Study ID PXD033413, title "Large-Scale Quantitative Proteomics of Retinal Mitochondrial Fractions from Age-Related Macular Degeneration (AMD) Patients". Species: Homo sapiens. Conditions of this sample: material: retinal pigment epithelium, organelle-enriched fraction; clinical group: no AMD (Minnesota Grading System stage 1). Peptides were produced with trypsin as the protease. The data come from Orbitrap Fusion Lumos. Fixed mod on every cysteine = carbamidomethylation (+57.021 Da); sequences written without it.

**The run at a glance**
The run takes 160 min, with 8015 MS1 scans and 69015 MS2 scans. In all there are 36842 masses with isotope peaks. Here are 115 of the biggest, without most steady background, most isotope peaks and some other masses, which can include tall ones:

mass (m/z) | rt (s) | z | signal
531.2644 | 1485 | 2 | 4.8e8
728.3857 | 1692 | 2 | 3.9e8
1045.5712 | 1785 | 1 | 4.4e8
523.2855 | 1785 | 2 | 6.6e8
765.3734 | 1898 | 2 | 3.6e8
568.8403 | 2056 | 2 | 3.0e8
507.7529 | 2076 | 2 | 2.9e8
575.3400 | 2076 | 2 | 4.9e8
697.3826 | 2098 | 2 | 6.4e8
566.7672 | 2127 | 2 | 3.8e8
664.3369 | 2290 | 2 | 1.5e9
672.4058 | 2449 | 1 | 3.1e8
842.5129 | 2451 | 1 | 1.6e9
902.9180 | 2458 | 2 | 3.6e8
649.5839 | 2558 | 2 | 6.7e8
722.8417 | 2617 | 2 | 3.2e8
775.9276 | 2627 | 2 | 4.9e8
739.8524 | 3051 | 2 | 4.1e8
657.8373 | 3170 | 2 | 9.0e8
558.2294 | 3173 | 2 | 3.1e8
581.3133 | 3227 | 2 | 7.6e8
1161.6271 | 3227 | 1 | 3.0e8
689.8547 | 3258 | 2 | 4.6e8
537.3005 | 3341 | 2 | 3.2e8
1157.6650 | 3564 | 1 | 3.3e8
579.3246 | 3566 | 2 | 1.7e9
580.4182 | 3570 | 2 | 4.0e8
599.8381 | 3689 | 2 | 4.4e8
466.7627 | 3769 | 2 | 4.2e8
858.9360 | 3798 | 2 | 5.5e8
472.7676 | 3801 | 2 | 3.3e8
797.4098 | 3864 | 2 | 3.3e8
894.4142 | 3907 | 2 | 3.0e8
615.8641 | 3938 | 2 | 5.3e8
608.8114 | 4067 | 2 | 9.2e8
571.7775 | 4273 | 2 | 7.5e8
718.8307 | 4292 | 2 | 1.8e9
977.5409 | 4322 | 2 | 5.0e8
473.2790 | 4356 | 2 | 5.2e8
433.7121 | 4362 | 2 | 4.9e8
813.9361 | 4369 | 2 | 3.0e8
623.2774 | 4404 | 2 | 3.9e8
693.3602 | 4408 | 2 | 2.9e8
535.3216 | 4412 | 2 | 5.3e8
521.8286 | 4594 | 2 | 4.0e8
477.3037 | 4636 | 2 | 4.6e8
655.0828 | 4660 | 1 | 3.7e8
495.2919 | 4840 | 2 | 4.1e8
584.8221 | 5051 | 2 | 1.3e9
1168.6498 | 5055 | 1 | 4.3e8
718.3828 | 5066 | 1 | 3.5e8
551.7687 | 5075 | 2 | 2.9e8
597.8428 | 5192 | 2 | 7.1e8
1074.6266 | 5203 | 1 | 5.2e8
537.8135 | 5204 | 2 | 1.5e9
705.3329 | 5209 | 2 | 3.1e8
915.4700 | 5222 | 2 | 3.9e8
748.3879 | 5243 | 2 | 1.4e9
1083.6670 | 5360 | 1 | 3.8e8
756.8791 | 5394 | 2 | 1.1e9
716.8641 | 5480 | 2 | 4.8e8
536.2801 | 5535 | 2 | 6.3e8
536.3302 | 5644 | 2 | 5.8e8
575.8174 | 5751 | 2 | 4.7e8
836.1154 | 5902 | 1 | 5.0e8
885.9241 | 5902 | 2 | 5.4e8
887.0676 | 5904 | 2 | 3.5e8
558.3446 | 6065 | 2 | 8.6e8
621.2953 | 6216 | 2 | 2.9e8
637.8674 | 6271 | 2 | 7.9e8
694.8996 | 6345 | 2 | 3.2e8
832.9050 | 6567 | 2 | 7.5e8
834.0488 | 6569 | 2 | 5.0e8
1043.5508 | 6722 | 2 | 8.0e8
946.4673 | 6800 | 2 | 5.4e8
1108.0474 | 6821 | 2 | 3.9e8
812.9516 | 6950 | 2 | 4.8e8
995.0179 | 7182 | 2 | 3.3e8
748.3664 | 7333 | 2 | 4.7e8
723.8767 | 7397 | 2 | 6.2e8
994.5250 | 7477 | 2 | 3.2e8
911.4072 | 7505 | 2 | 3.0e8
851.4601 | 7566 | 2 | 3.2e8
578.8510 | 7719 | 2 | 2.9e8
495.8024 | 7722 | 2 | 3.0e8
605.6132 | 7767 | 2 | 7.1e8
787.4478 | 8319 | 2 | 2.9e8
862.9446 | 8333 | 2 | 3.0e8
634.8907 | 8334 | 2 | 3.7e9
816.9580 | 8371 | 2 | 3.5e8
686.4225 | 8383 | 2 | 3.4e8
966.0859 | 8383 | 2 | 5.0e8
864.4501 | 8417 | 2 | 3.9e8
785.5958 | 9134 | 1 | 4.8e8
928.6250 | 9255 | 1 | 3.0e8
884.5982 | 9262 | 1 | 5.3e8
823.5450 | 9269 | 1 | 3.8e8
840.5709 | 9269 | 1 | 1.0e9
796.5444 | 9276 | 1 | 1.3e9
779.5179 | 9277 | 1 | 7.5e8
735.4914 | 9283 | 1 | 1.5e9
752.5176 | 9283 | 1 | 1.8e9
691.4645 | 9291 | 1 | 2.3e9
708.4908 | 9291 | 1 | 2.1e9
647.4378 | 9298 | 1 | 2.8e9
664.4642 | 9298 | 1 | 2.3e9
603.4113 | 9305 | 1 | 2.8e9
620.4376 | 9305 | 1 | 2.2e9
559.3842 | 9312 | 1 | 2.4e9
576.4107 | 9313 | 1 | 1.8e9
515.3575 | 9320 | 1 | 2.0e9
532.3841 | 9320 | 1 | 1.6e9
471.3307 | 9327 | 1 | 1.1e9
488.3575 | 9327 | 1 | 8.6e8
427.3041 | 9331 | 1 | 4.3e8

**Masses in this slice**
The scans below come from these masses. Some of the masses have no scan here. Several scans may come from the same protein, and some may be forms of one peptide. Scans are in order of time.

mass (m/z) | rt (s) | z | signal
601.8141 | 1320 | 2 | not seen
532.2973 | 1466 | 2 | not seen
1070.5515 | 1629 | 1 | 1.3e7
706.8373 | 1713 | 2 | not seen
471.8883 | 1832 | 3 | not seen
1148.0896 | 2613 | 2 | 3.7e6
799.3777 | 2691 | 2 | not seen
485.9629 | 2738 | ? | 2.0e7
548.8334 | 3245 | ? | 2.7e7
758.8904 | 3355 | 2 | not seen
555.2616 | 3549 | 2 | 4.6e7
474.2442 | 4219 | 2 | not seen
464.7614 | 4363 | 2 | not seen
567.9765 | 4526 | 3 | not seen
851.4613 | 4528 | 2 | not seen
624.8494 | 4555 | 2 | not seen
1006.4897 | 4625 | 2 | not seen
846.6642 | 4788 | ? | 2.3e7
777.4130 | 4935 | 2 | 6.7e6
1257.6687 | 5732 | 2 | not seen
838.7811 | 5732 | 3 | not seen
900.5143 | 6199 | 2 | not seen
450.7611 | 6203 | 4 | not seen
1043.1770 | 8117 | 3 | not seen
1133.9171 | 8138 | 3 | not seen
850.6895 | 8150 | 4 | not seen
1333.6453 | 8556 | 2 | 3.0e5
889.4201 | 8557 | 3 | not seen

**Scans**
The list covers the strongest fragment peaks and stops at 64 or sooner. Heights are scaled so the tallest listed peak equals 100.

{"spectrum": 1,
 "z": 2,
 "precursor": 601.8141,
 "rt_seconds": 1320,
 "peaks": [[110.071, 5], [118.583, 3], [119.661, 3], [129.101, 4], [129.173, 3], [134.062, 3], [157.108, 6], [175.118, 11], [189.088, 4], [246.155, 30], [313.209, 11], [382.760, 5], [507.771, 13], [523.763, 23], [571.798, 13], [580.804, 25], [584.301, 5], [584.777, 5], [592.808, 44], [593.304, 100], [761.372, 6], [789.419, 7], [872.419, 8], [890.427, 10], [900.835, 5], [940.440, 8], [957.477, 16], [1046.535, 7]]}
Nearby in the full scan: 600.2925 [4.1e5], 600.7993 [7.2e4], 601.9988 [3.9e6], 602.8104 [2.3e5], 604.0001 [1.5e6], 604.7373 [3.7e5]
Plausible peptides:
1. RREESLGEAR, probability 0.98
Fragment assignments: 157.11 is y_1-H2O | 175.12 is y_1 | 246.16 is y_2 | 313.21 is b_2 | 523.76 is y_9++ | 592.81 is parent-H2O++ | 593.30 is parent-NH3++ | 761.37 is y_7 | 872.42 is y_8-H2O | 890.43 is y_8 | 940.44 is b_8-NH3 | 957.48 is b_8 | 1046.54 is y_9

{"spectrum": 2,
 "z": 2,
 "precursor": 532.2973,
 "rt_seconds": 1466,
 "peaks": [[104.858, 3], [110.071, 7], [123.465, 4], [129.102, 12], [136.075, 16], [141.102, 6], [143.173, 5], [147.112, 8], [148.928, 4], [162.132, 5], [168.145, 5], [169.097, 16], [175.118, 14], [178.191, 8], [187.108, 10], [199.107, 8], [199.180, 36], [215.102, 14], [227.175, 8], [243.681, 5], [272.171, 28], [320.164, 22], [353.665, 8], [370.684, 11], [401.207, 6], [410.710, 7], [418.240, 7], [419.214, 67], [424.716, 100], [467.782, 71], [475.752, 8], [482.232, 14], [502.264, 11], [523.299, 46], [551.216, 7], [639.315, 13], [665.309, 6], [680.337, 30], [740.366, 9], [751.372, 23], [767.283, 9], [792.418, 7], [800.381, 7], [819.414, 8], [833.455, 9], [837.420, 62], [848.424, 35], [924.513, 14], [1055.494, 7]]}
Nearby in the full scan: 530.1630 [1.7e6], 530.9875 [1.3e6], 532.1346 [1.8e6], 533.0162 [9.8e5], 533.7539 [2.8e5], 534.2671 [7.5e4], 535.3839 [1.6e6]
Plausible peptides:
1. ILPTHTEPR, probability 0.99
Fragment assignments: 110.07 is Imm-H | 175.12 is y_1 | 199.11 is int(PT) | 199.18 is a_2 | 227.18 is b_2 | 272.17 is y_2 | 320.16 is y_5++ | 370.68 is y_6++ | 401.21 is y_3 | 419.21 is y_7++ | 475.75 is y_8++ | 502.26 is y_4 | 523.30 is parent-H2O++ | 639.32 is y_5 | 740.37 is y_6 | 792.42 is b_7 | 819.41 is y_7-H2O | 837.42 is y_7

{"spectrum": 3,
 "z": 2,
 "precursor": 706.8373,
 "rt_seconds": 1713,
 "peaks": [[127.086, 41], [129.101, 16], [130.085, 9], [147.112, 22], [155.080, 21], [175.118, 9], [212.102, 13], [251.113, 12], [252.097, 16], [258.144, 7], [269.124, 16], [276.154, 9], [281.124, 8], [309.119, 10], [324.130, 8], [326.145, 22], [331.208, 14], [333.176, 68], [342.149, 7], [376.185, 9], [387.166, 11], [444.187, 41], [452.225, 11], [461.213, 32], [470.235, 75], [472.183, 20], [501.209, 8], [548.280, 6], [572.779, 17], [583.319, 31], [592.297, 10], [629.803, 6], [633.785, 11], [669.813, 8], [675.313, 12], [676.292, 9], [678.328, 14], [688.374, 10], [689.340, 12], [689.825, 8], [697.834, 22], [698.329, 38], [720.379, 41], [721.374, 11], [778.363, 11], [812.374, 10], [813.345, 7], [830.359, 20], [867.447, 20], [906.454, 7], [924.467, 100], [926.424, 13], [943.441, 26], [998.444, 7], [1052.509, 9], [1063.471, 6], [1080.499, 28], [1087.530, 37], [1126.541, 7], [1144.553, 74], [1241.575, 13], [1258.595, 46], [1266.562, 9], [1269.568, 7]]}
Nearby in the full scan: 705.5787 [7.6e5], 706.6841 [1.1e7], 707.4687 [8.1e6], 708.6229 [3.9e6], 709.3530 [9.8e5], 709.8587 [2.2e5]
Plausible peptides:
1. GPNGYGFHLHGEK, probability 0.99
Fragment assignments: 127.09 is a_2 | 129.10 is y_1-H2O | 130.09 is y_1-NH3 | 147.11 is y_1 | 155.08 is b_2 | 212.10 is int(PN) | 251.11 is b_3-H2O | 252.10 is b_3-NH3 | 258.14 is y_2-H2O | 269.12 is b_3 | 276.15 is y_2 | 309.12 is b_4-NH3 | 324.13 is int(HGE) | 326.15 is b_4 | 333.18 is y_3 | 452.23 is y_4-H2O | 470.24 is y_4 | 472.18 is b_5-NH3 | 572.78 is y_10++ | 583.32 is y_5 | 629.80 is y_11++ | 633.79 is b_12++ | 669.81 is y_12-NH3++ | 678.33 is y_12++ | 697.83 is parent-H2O++ | 698.33 is parent-NH3++ | 720.38 is y_6 | 830.36 is b_8 | 867.45 is y_7 | 906.45 is y_8-H2O | 924.47 is y_8 | 943.44 is b_9 | 1052.51 is a_10 | 1063.47 is b_10-NH3 | 1080.50 is b_10 | 1087.53 is y_9 | 1126.54 is y_10-H2O | 1144.55 is y_10 | 1241.58 is y_11-NH3 | 1258.60 is y_11 | 1266.56 is b_12

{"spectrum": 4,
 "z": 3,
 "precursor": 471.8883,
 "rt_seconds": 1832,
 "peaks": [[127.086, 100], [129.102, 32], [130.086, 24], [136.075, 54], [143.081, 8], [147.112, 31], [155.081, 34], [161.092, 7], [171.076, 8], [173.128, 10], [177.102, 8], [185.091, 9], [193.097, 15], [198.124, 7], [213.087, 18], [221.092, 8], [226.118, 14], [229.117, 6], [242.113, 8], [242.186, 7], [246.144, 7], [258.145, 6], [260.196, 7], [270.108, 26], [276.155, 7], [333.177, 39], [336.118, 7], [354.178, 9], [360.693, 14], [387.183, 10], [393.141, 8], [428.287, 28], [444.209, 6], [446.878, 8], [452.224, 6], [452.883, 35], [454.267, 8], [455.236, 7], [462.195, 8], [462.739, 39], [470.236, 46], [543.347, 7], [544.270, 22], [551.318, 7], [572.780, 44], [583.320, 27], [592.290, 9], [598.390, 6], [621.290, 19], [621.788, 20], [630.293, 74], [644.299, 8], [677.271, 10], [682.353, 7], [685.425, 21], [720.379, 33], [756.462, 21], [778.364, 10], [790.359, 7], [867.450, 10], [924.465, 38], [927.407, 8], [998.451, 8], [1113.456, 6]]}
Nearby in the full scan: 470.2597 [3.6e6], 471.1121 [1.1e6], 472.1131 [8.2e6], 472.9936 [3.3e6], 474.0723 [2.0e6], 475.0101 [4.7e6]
Relative to scan 3, the neutral mass is about 0.98 Da heavier. Recurring here: that scan's y_2, y_3, y_4, y_5, y_6, y_7, y_8 and y_10++. Shifted by that mass, divided by the ion's charge: that scan's b_3 to 270.11, y_11++ to 630.29.
Plausible peptides:
1. GPN[+0.9840]GYGFHLHGEK, probability 0.99
Fragment assignments: 127.09 is a_2 | 129.10 is y_1-H2O | 130.09 is y_1-NH3 | 136.08 is Imm-Y | 147.11 is y_1 | 155.08 is b_2 | 185.09 is int(PN[+0.9840]-CO) | 193.10 is int(GY-CO) | 213.09 is int(PN[+0.9840]) | 221.09 is int(GY) | 242.11 is a_3 | 258.15 is y_2-H2O | 270.11 is b_3 | 276.16 is y_2 | 333.18 is y_3 | 336.12 is int(N[+0.9840]GY) | 360.69 is y_6++ | 393.14 is int(N[+0.9840]GYG) | 452.22 is y_4-H2O | 452.88 is y_12+++ | 462.74 is y_8++ | 470.24 is y_4 | 544.27 is y_9++ | 572.78 is y_10++ | 583.32 is y_5 | 621.29 is y_11-H2O++ | 621.79 is y_11-H2O++ isotope | 630.29 is y_11++ | 720.38 is y_6 | 867.45 is y_7 | 924.47 is y_8 | 927.41 is b_9-NH3

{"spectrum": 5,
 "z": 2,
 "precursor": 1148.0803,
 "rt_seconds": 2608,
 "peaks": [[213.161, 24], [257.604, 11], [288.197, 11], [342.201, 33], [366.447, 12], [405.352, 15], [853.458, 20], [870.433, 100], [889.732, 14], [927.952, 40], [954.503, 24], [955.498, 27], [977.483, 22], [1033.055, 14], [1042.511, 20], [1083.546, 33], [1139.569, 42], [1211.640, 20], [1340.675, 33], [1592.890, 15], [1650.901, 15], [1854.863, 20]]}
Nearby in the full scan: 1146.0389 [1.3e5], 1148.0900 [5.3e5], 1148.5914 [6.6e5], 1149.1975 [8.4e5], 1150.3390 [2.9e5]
Plausible peptides:
1. LVEVN[+0.9840]GENVEKETHQQVVSR, probability 0.40
2. other, probability 0.60
Fragment assignments: 213.16 is b_2 | 342.20 is b_3 | 853.46 is y_7 | 870.43 is y_15++ | 927.95 is y_16++ | 954.50 is y_8 | 955.50 is y_8 isotope | 977.48 is y_17++ | 1083.55 is y_9 | 1139.57 is parent-NH3++ | 1211.64 is y_10 | 1340.68 is y_11 | 1854.86 is y_16

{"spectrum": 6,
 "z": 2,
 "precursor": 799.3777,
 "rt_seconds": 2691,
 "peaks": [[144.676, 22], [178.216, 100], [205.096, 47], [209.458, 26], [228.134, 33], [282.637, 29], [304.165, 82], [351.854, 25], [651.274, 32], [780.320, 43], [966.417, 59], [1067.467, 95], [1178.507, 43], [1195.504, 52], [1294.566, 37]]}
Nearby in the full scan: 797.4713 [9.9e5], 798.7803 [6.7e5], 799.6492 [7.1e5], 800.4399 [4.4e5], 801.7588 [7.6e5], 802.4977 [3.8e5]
Plausible peptides:
1. FGVVQTSVEECSQK, probability 0.99
Fragment assignments: 205.10 is b_2 | 228.13 is int(VQ) | 304.17 is b_3 | 651.27 is y_5 | 780.32 is y_6 | 966.42 is y_8 | 1067.47 is y_9 | 1178.51 is y_10-NH3

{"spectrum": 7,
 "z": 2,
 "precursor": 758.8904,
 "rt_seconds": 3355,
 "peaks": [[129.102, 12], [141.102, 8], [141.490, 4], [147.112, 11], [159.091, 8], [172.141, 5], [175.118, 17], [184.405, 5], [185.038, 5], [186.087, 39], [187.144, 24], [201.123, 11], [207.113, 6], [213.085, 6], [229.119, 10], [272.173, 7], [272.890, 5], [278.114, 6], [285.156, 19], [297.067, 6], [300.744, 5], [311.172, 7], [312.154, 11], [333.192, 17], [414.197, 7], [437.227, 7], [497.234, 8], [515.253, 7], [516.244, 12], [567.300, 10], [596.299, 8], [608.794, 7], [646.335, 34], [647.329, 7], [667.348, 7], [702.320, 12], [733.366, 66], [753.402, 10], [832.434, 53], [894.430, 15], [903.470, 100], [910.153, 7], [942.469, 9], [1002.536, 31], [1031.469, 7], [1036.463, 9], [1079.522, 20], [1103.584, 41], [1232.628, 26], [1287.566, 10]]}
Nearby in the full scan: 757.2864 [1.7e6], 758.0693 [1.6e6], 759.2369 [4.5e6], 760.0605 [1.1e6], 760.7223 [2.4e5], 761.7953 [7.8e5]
Plausible peptides:
1. ANVETVAVSPTICR, probability 0.99
Fragment assignments: 175.12 is y_1 | 186.09 is b_2 | 201.12 is int(TV) | 229.12 is int(VE) | 285.16 is b_3 | 414.20 is b_4 | 497.23 is b_5-H2O | 596.30 is b_6-H2O | 646.34 is y_5 | 733.37 is y_6 | 832.43 is y_7 | 903.47 is y_8 | 1002.54 is y_9 | 1103.58 is y_10 | 1232.63 is y_11

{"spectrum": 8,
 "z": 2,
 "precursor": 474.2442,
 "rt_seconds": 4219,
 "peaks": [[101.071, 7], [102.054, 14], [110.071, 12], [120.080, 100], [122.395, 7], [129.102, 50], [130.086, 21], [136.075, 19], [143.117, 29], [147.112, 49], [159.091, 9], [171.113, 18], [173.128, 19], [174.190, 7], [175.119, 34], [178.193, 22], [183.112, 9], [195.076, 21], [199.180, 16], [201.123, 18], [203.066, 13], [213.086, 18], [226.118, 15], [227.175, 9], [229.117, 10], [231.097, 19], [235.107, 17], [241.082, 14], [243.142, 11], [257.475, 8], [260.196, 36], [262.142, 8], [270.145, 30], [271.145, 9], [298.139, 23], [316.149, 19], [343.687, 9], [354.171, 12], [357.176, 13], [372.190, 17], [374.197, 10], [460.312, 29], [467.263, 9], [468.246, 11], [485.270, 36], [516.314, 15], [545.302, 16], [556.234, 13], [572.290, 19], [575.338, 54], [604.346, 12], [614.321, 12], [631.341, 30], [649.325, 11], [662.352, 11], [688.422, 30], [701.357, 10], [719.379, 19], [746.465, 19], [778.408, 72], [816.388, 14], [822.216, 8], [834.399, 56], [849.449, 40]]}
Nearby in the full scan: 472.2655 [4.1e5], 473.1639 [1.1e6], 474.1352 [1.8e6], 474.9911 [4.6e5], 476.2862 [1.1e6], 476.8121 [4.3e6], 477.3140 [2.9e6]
Plausible peptides:
1. KNELFSN[-17.0265]L, probability 0.75
2. other, probability 0.25
Fragment assignments: 102.05 is Imm-E | 120.08 is Imm-F | 226.12 is b_2-NH3 | 229.12 is y_2 | 243.14 is b_2 | 298.14 is y_3-H2O | 316.15 is y_3 | 354.17 is b_3-H2O | 357.18 is int(NEL) | 372.19 is b_3 | 467.26 is b_4-H2O | 468.25 is b_4-NH3 | 485.27 is b_4 | 614.32 is b_5-H2O | 701.36 is b_6-H2O | 719.38 is b_6 | 816.39 is b_7

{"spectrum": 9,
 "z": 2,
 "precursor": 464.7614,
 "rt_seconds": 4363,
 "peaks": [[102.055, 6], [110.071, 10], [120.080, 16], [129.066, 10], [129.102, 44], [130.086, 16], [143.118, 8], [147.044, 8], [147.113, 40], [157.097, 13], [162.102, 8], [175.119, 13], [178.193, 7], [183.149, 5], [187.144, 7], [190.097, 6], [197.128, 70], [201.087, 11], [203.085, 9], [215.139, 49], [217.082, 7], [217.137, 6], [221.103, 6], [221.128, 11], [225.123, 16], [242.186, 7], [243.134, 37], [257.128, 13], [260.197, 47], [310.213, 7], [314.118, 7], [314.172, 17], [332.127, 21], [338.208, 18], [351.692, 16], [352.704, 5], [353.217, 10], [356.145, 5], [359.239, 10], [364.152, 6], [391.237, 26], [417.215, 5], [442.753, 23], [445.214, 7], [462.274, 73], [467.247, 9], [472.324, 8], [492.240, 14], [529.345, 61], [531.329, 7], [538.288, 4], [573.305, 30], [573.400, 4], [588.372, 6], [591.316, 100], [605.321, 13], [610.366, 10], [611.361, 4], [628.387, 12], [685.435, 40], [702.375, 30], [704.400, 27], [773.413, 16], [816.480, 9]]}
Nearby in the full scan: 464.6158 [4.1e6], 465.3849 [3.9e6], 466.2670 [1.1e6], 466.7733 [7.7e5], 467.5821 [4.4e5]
Plausible peptides:
1. [-18.0106]-EIIEAMLK, probability 0.75
2. other, probability 0.25
Fragment assignments: 102.06 is Imm-E | 129.10 is y_1-H2O | 130.09 is y_1-NH3 | 147.11 is y_1 | 197.13 is a_2 | 201.09 is int(EA) | 203.09 is int(AM) | 215.14 is int(IE-CO) | 225.12 is b_2 | 242.19 is y_2-H2O | 243.13 is int(IE) | 260.20 is y_2 | 310.21 is a_3 | 314.12 is int(EAM-H2O) | 314.17 is int(IEA) | 332.13 is int(EAM) | 338.21 is b_3 | 352.70 is y_6++ | 391.24 is y_3 | 445.21 is int(IEAM) | 462.27 is y_4 | 467.25 is b_4 | 538.29 is b_5 | 573.31 is y_5-H2O | 591.32 is y_5 | 704.40 is y_6

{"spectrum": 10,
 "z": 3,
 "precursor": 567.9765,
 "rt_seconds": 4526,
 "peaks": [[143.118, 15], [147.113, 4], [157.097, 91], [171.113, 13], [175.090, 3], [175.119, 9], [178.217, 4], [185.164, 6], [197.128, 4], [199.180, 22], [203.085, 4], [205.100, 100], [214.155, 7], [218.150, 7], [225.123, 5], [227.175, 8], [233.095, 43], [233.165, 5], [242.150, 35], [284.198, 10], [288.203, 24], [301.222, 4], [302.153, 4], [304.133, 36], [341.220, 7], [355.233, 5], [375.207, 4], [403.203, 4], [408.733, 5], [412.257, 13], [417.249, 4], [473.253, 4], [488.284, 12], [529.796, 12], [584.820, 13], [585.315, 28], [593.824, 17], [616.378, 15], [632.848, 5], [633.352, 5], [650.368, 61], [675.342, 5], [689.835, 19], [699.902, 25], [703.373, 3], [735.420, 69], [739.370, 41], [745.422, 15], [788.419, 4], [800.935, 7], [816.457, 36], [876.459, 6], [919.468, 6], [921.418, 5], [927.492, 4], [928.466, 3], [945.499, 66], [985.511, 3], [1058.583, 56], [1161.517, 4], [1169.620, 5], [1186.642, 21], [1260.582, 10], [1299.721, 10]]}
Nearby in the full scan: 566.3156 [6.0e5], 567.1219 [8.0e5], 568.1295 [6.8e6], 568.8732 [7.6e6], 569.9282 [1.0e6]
Plausible peptides:
1. TMAVLQIEAEKAELR, probability 0.99
Fragment assignments: 143.12 is int(AV-CO) | 171.11 is int(AV) | 175.09 is int(MA-CO) | 175.12 is y_1 | 203.09 is int(MA) | 205.10 is a_2 | 214.16 is int(LQ-CO) | 233.10 is b_2 | 242.15 is int(LQ) | 284.20 is int(AVL) | 288.20 is y_2 | 302.15 is int(MAV) | 304.13 is b_3 | 341.22 is int(VLQ) | 355.23 is int(LQI) | 375.21 is a_4 | 403.20 is b_4 | 408.73 is y_7++ | 412.26 is int(AVLQ) | 417.25 is y_3 | 473.25 is y_8++ | 488.28 is y_4 | 529.80 is y_9++ | 584.82 is y_10-H2O++ | 585.32 is y_10-NH3++ | 593.82 is y_10++ | 616.38 is y_5 | 650.37 is y_11++ | 699.90 is y_12++ | 735.42 is y_13++ | 745.42 is y_6 | 800.94 is y_14++ | 816.46 is y_7 | 927.49 is y_8-H2O | 928.47 is y_8-NH3 | 945.50 is y_8 | 1058.58 is y_9 | 1169.62 is y_10-NH3 | 1186.64 is y_10 | 1299.72 is y_11

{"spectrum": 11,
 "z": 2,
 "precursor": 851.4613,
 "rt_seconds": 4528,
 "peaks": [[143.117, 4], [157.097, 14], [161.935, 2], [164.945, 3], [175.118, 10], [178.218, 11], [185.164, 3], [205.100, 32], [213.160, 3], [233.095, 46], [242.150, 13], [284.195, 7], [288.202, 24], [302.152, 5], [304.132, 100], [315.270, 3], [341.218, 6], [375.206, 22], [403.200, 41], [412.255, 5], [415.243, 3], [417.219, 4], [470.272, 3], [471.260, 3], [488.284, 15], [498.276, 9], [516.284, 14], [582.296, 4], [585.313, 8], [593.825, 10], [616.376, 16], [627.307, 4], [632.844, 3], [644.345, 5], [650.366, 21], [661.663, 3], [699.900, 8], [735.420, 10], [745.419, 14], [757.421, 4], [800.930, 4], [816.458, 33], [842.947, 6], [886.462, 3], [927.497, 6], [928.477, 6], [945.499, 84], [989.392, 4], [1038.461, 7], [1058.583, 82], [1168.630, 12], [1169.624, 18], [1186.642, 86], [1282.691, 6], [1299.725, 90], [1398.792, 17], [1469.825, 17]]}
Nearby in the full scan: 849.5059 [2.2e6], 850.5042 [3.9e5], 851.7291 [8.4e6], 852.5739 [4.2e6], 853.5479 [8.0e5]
Same neutral mass as scan 10, in a different charge state and at about the same time. Recurring here: that scan's y_8, y_9, y_10, y_10++, y_11, y_11++, y_12++ and y_13++.
Plausible peptides:
1. TMAVLQIEAEKAELR, probability 0.99
Fragment assignments: 175.12 is y_1 | 185.16 is int(VL-CO) | 205.10 is a_2 | 213.16 is int(VL) | 233.10 is b_2 | 242.15 is int(LQ) | 284.20 is int(AVL) | 288.20 is y_2 | 302.15 is int(MAV) | 304.13 is b_3 | 341.22 is int(VLQ) | 375.21 is a_4 | 403.20 is b_4 | 412.26 is int(AVLQ) | 470.27 is y_4-H2O | 471.26 is y_4-NH3 | 488.28 is y_4 | 498.28 is b_5-H2O | 516.28 is b_5 | 585.31 is y_10-NH3++ | 593.83 is y_10++ | 616.38 is y_5 | 644.35 is b_6 | 650.37 is y_11++ | 699.90 is y_12++ | 735.42 is y_13++ | 745.42 is y_6 | 757.42 is b_7 | 816.46 is y_7 | 842.95 is parent-NH3++ | 886.46 is b_8 | 928.48 is y_8-NH3 | 945.50 is y_8 | 1058.58 is y_9 | 1168.63 is y_10-H2O | 1169.62 is y_10-NH3 | 1186.64 is y_10 | 1282.69 is y_11-NH3 | 1299.73 is y_11 | 1398.79 is y_12 | 1469.83 is y_13

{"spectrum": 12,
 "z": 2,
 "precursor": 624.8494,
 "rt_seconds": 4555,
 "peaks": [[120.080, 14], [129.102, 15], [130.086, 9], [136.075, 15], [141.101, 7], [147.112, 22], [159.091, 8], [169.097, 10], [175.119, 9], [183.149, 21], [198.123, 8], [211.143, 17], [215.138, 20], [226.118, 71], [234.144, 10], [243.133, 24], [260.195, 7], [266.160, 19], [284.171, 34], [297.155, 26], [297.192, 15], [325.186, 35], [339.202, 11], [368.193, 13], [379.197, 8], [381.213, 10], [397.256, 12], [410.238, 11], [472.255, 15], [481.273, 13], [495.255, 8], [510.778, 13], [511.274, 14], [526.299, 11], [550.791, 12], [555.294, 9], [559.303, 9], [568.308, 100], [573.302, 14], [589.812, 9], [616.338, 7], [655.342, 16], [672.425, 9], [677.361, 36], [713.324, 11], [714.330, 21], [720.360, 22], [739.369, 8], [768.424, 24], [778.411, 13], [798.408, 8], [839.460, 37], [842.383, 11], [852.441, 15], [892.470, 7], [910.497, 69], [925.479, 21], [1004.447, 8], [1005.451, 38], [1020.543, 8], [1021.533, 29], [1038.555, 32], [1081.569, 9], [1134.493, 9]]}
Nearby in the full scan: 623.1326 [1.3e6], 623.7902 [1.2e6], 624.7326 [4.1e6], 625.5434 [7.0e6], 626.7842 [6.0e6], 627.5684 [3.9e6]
Plausible peptides:
1. LPQAALEEIHK, probability 0.99
Fragment assignments: 129.10 is y_1-H2O | 130.09 is y_1-NH3 | 147.11 is y_1 | 183.15 is a_2 | 198.12 is int(PQ-CO) | 211.14 is b_2 | 215.14 is int(LE-CO) | 226.12 is int(PQ) | 243.13 is int(LE) | 266.16 is y_2-H2O | 284.17 is y_2 | 297.16 is int(PQA) | 339.20 is b_3 | 368.19 is int(PQAA) | 397.26 is y_3 | 410.24 is b_4 | 481.27 is b_5 | 510.78 is y_9-H2O++ | 511.27 is y_9-NH3++ | 526.30 is y_4 | 559.30 is y_10-H2O++ | 568.31 is y_10++ | 616.34 is parent-NH3++ | 655.34 is y_5 | 768.42 is y_6 | 839.46 is y_7 | 852.44 is b_8 | 910.50 is y_8 | 1020.54 is y_9-H2O | 1021.53 is y_9-NH3 | 1038.56 is y_9

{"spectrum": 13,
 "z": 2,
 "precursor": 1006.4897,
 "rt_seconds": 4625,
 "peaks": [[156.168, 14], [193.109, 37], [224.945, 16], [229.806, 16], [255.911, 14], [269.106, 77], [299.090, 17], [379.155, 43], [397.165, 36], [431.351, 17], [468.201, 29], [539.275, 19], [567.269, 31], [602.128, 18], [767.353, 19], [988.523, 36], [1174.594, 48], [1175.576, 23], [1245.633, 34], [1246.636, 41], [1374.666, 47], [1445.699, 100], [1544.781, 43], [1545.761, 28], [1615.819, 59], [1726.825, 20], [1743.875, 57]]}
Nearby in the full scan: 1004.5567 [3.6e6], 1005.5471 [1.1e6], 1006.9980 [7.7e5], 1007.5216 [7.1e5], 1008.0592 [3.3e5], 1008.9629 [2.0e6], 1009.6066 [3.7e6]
Plausible peptides:
1. HMQAVAEAWAQLQGSSAAR, probability 0.90
Fragment assignments: 269.11 is b_2 | 379.16 is b_3-H2O | 397.17 is b_3 | 468.20 is b_4 | 539.28 is a_5 | 567.27 is b_5 | 767.35 is b_7 | 988.52 is y_10 | 1174.59 is y_11 | 1245.63 is y_12 | 1246.64 is y_12 isotope | 1374.67 is y_13 | 1445.70 is y_14 | 1544.78 is y_15 | 1615.82 is y_16 | 1743.88 is y_17

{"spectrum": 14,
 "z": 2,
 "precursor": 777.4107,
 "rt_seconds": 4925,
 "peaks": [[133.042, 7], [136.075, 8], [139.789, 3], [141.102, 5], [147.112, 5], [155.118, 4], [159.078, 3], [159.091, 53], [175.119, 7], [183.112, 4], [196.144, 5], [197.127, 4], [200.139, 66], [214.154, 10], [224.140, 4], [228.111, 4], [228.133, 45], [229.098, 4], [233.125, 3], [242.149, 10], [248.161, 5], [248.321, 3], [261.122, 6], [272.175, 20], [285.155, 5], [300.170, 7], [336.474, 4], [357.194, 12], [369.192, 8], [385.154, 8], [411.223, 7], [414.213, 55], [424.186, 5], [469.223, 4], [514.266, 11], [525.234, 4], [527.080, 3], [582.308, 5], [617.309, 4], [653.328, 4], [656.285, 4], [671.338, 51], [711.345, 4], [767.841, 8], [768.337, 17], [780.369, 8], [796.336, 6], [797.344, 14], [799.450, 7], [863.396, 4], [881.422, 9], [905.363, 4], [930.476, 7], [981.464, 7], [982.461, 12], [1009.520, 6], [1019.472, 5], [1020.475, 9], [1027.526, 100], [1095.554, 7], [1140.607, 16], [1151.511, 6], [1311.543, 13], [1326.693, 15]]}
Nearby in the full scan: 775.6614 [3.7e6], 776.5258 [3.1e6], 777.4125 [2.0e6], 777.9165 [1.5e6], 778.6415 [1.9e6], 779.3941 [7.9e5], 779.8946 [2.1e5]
Plausible peptides:
1. NIWIPMKPYYTK, probability 0.99
Fragment assignments: 136.08 is Imm-Y | 147.11 is y_1 | 159.09 is Imm-W | 200.14 is a_2 | 228.13 is b_2 | 229.10 is int(PM) | 248.16 is y_2 | 261.12 is int(PY) | 272.18 is int(IW-CO) | 300.17 is int(IW) | 357.19 is int(PMK) | 411.22 is y_3 | 414.21 is b_3 | 424.19 is int(PYY) | 514.27 is y_8++ | 525.23 is int(PYYT) | 617.31 is int(PMKPY) | 653.33 is y_5-H2O | 671.34 is y_5 | 780.37 is int(PMKPYY) | 930.48 is y_7 | 1009.52 is y_8-H2O | 1027.53 is y_8 | 1140.61 is y_9 | 1326.69 is y_10

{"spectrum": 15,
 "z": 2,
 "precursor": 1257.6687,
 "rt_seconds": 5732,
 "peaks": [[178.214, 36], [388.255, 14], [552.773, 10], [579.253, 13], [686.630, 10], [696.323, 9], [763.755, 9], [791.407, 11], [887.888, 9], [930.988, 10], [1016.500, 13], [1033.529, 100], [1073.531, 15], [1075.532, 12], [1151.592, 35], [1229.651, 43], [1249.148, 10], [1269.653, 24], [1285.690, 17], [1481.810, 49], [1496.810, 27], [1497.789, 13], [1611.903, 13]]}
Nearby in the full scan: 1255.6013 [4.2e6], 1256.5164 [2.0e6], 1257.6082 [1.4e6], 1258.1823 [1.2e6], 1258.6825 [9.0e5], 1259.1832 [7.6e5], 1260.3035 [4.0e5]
Plausible peptides:
1. VIPSQEHLNGPLPVPFTNGEIQK, probability 0.90
Fragment assignments: 388.26 is y_3 | 579.25 is int(PSQEH) | 791.41 is b_7 | 1016.50 is y_9-NH3 | 1033.53 is y_9 | 1151.59 is y_21++ | 1229.65 is y_11 | 1249.15 is parent-NH3++ | 1285.69 is b_12 | 1481.81 is b_14 | 1496.81 is y_14

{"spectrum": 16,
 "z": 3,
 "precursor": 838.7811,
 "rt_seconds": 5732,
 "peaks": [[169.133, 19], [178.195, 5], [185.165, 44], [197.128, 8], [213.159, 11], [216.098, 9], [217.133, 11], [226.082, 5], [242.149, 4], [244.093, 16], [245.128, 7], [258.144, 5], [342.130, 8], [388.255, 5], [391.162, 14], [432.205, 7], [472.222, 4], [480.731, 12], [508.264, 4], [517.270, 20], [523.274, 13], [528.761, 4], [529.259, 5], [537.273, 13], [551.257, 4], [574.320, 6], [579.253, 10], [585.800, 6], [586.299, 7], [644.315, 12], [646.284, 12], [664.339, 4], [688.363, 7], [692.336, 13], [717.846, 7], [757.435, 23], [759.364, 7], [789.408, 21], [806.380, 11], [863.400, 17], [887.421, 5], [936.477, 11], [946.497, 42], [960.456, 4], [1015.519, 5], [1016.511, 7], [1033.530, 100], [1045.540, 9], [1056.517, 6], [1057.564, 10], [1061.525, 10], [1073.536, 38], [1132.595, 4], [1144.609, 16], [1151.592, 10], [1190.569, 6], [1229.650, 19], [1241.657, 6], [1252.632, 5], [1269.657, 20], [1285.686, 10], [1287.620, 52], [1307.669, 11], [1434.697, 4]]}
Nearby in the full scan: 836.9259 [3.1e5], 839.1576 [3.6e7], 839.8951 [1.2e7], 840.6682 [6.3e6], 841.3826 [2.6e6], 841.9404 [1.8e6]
Same neutral mass as scan 15, in a different charge state and at about the same time. The peaks in common include scan 15's b_12, y_3, y_9, y_11 and y_21++.
Plausible peptides:
1. VIPSQEHLNGPLPVPFTNGEIQK, probability 0.90
Fragment assignments: 185.17 is a_2 | 213.16 is b_2 | 258.14 is y_2-NH3 | 388.26 is y_3 | 508.26 is y_9-H2O++ | 517.27 is y_9++ | 574.32 is y_5 | 579.25 is int(PSQEH) | 646.28 is int(PFTNGE) | 688.36 is y_6 | 692.34 is int(PSQEHL) | 789.41 is y_7 | 936.48 is y_8 | 1015.52 is y_9-H2O | 1016.51 is y_9-NH3 | 1033.53 is y_9 | 1132.60 is y_10 | 1151.59 is y_21++ | 1229.65 is y_11 | 1285.69 is b_12
Apparently also in the isolation window: NEFPEDPEFEAVVR, 2+, precursor 839.39. Ions: 244.09 is b_2 | 391.16 is b_3 | 946.50 is y_8 | 1061.53 is y_9 | 1190.57 is y_10 | 1287.62 is y_11 | 1434.70 is y_12

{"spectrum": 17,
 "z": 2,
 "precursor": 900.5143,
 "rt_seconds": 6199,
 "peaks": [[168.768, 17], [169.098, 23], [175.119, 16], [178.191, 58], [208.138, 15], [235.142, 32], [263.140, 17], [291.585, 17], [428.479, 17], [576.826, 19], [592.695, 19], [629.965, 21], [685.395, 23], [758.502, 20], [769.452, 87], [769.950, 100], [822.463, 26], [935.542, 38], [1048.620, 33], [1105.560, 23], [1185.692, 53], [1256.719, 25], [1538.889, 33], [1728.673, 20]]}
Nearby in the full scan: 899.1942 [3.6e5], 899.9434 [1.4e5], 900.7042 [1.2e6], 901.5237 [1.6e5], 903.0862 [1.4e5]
Plausible peptides:
1. YVPAIAHLIHSLNPVR, probability 0.99
Fragment assignments: 169.10 is int(PA) | 175.12 is y_1 | 235.14 is a_2 | 263.14 is b_2 | 685.40 is y_6 | 769.45 is y_14++ | 769.95 is y_14++ isotope | 822.46 is y_7 | 935.54 is y_8 | 1048.62 is y_9 | 1185.69 is y_10 | 1256.72 is y_11

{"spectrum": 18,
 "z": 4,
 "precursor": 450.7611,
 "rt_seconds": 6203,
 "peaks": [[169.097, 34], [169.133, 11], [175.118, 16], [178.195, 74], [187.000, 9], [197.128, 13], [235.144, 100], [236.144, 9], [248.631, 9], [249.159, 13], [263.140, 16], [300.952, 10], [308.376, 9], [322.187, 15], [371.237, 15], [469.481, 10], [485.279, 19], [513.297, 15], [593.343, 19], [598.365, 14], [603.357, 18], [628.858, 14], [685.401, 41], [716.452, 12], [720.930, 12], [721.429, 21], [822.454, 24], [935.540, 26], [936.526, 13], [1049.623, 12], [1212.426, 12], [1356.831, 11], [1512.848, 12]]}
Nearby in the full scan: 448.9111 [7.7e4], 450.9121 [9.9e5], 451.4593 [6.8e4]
Same neutral mass as scan 17, in a different charge state and at about the same time. Recurring here: that scan's b_2, y_1, y_6, y_7 and y_8.
Plausible peptides:
1. YVPAIAHLIHSLNPVR, probability 0.99
Fragment assignments: 169.10 is int(PA) | 169.13 is int(VP-CO) | 175.12 is y_1 | 197.13 is int(VP) | 235.14 is a_2 | 263.14 is b_2 | 322.19 is int(IAH) | 371.24 is y_3 | 485.28 is y_4 | 513.30 is y_14+++ | 593.34 is y_10++ | 598.37 is y_5 | 603.36 is int(PAIAHL) | 628.86 is y_11++ | 685.40 is y_6 | 720.93 is y_13++ | 721.43 is y_13++ isotope | 822.45 is y_7 | 935.54 is y_8

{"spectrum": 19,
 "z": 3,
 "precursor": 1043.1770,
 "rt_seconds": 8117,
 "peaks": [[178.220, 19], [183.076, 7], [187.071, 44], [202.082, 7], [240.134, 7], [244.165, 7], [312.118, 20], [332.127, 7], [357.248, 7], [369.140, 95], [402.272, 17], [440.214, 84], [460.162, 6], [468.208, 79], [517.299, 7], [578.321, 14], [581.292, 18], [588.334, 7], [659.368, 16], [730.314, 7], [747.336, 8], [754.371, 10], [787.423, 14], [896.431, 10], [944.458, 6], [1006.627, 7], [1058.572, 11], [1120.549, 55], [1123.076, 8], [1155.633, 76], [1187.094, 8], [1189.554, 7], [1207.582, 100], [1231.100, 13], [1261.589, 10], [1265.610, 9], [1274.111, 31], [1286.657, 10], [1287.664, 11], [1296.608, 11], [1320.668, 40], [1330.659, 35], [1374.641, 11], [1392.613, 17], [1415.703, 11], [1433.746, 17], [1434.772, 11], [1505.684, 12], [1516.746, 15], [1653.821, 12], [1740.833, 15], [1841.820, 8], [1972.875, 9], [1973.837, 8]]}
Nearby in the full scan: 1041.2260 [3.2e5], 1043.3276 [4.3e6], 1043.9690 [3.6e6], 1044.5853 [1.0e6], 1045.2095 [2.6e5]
Plausible peptides:
1. [-17.0265]-QAEGVLSSQEYVLSHTEMPGTLQAADAAIK, probability 0.99
Fragment assignments: 183.08 is b_2 | 187.07 is int(EG) | 312.12 is b_3 | 369.14 is b_4 | 402.27 is y_4 | 440.21 is a_5 | 468.21 is b_5 | 517.30 is y_5 | 578.32 is y_12++ | 581.29 is b_6 | 588.33 is y_6 | 659.37 is y_7 | 787.42 is y_8 | 1058.57 is y_11 | 1123.08 is y_21++ | 1155.63 is y_12 | 1187.09 is y_22++ | 1261.59 is b_24-H2O++ | 1265.61 is y_24-NH3++ | 1274.11 is y_24++ | 1286.66 is y_13 | 1287.66 is y_13 isotope | 1330.66 is y_25++ | 1415.70 is y_14 | 1516.75 is y_15 | 1653.82 is y_16 | 1740.83 is y_17 | 1841.82 is b_17 | 1972.88 is b_18
Apparently also in the isolation window: SNFDSTLISPNSVFSQWR, 2+, precursor 1043.00. Ions: 202.08 is b_2 | 1120.55 is y_9 | 1207.58 is y_10 | 1320.67 is y_11 | 1433.75 is y_12

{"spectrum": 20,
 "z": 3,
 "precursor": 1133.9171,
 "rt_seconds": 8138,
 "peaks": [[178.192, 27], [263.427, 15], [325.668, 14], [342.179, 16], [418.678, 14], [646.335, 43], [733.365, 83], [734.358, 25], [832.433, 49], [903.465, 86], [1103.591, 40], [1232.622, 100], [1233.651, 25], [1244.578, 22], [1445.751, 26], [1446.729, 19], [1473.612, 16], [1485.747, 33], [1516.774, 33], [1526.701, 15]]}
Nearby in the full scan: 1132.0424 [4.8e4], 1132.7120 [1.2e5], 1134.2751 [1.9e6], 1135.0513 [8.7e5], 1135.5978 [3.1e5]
Relative to scan 7, the neutral mass is about 1882.96 Da heavier. Shared peaks include that scan's y_5, y_6, y_7, y_8, y_10 and y_11.
Plausible peptides:
1. LKPPFPADVGVFGCPTTVANVETVAVSPTICR, probability 0.90
Fragment assignments: 342.18 is int(PPF) | 646.34 is y_5 | 733.37 is y_6 | 832.43 is y_7 | 903.47 is y_8 | 1103.59 is y_10 | 1232.62 is y_11 | 1445.75 is y_13 | 1485.75 is b_14 | 1516.77 is y_14

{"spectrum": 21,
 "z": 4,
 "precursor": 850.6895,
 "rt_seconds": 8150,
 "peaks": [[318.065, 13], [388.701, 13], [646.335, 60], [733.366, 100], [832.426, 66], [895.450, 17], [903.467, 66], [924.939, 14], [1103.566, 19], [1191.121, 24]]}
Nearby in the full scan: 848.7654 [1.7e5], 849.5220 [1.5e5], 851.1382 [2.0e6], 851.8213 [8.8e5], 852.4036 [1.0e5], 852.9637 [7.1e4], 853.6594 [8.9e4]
Same neutral mass as scan 20, at another charge and at about the same time. Shared peaks include that scan's y_5, y_6, y_7 and y_8.
Plausible peptides:
1. LKPPFPADVGVFGCPTTVANVETVAVSPTICR, probability 0.60
2. other, probability 0.40
Fragment assignments: 646.34 is y_5 | 733.37 is y_6 | 832.43 is y_7 | 903.47 is y_8 | 1103.57 is y_10

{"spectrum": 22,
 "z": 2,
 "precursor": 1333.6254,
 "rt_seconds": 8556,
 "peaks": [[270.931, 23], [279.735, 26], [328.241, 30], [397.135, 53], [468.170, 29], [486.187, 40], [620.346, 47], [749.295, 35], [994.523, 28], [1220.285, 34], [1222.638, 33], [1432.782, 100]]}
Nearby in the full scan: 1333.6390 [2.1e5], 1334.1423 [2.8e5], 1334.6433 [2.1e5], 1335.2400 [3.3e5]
Plausible peptides:
1. [-17.0265]-QDSTAPSSTSSSDPILDFNISLAMAK, probability 0.60
2. other, probability 0.40
Fragment assignments: 397.14 is b_4-H2O | 468.17 is b_5-H2O | 486.19 is b_5 | 620.35 is y_6 | 994.52 is y_9 | 1222.64 is y_11 | 1432.78 is y_13

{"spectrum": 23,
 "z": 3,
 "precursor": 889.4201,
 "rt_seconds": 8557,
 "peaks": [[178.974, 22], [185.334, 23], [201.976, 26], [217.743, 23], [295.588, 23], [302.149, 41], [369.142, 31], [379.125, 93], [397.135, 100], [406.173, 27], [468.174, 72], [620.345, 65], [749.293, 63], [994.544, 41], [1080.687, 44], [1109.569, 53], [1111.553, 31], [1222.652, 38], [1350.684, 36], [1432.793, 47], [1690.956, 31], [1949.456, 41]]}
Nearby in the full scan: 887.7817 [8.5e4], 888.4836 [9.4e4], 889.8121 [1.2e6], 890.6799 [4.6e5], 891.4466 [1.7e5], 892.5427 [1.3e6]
Plausible peptides:
1. [-17.0265]-QDSTAPSSTSSSDPILDFNISLAMAK, probability 0.60
2. other, probability 0.40
Fragment assignments: 397.14 is b_4-H2O | 468.17 is b_5-H2O | 620.35 is y_6 | 994.54 is y_9 | 1109.57 is y_10 | 1222.65 is y_11 | 1432.79 is y_13

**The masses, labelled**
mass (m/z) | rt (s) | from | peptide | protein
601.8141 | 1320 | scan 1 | RREESLGEAR | SPTBN2
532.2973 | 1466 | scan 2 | ILPTHTEPR | CYP4F11
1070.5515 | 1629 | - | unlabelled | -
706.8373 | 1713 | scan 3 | GPNGYGFHLHGEK | NHERF1
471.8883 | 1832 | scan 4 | GPN[+0.9840]GYGFHLHGEK | NHERF1
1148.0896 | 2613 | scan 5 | LVEVN[+0.9840]GENVEKETHQQVVSR (only a guess) | NHERF1, if the peptide is right
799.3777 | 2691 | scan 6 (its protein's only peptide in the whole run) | FGVVQTSVEECSQK | CLCN6 (rests on one peptide)
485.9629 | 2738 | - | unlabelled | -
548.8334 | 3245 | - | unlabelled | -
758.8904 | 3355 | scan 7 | ANVETVAVSPTICR | NDUFV1
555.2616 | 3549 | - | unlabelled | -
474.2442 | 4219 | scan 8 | KNELFSN[-17.0265]L (uncertain) | NHERF1, if the peptide is right
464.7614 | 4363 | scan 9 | [-18.0106]-EIIEAMLK (uncertain) | SCARB2, if the peptide is right
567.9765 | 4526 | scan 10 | TMAVLQIEAEKAELR | NDUFB5
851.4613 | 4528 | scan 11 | TMAVLQIEAEKAELR | NDUFB5
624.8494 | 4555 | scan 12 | LPQAALEEIHK | DHRS3
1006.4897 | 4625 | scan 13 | HMQAVAEAWAQLQGSSAAR | SPTBN2
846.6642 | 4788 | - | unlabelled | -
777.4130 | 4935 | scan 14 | NIWIPMKPYYTK | ATP5MJ
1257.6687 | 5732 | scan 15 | VIPSQEHLNGPLPVPFTNGEIQK | NHERF1
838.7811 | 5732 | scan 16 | VIPSQEHLNGPLPVPFTNGEIQK | NHERF1
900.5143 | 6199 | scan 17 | YVPAIAHLIHSLNPVR | CPVL
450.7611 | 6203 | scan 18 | YVPAIAHLIHSLNPVR | CPVL
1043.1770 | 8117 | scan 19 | [-17.0265]-QAEGVLSSQEYVLSHTEMPGTLQAADAAIK | SPTBN2
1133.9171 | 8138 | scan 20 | LKPPFPADVGVFGCPTTVANVETVAVSPTICR | NDUFV1
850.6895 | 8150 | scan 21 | LKPPFPADVGVFGCPTTVANVETVAVSPTICR (uncertain) | NDUFV1, if the peptide is right
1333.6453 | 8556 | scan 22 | [-17.0265]-QDSTAPSSTSSSDPILDFNISLAMAK (uncertain) | NHERF1, if the peptide is right
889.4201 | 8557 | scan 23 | [-17.0265]-QDSTAPSSTSSSDPILDFNISLAMAK (uncertain) | NHERF1, if the peptide is right

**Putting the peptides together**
- Scans 1, 13 and 19: 3 peptides of Spectrin beta chain, non-erythrocytic 2 (SPTBN2, O15020). These scans cover residues 1056-1065, 1183-1212 and 1881-1899 of its 2390 residues.
- Scans 3, 4, 15 and 16: 2 peptides of Na(+)/H(+) exchange regulatory cofactor NHE-RF1 (NHERF1, O14745). These scans cover residues 20-32 and 244-266 of its 358 residues. Scans 5, 8, 22 and 23 may belong here too.
- Scans 7 and 20: 2 peptides of NADH dehydrogenase [ubiquinone] flavoprotein 1, mitochondrial (NDUFV1, P49821). These scans cover residues 225-256 of its 464 residues. Scan 21 may belong here too.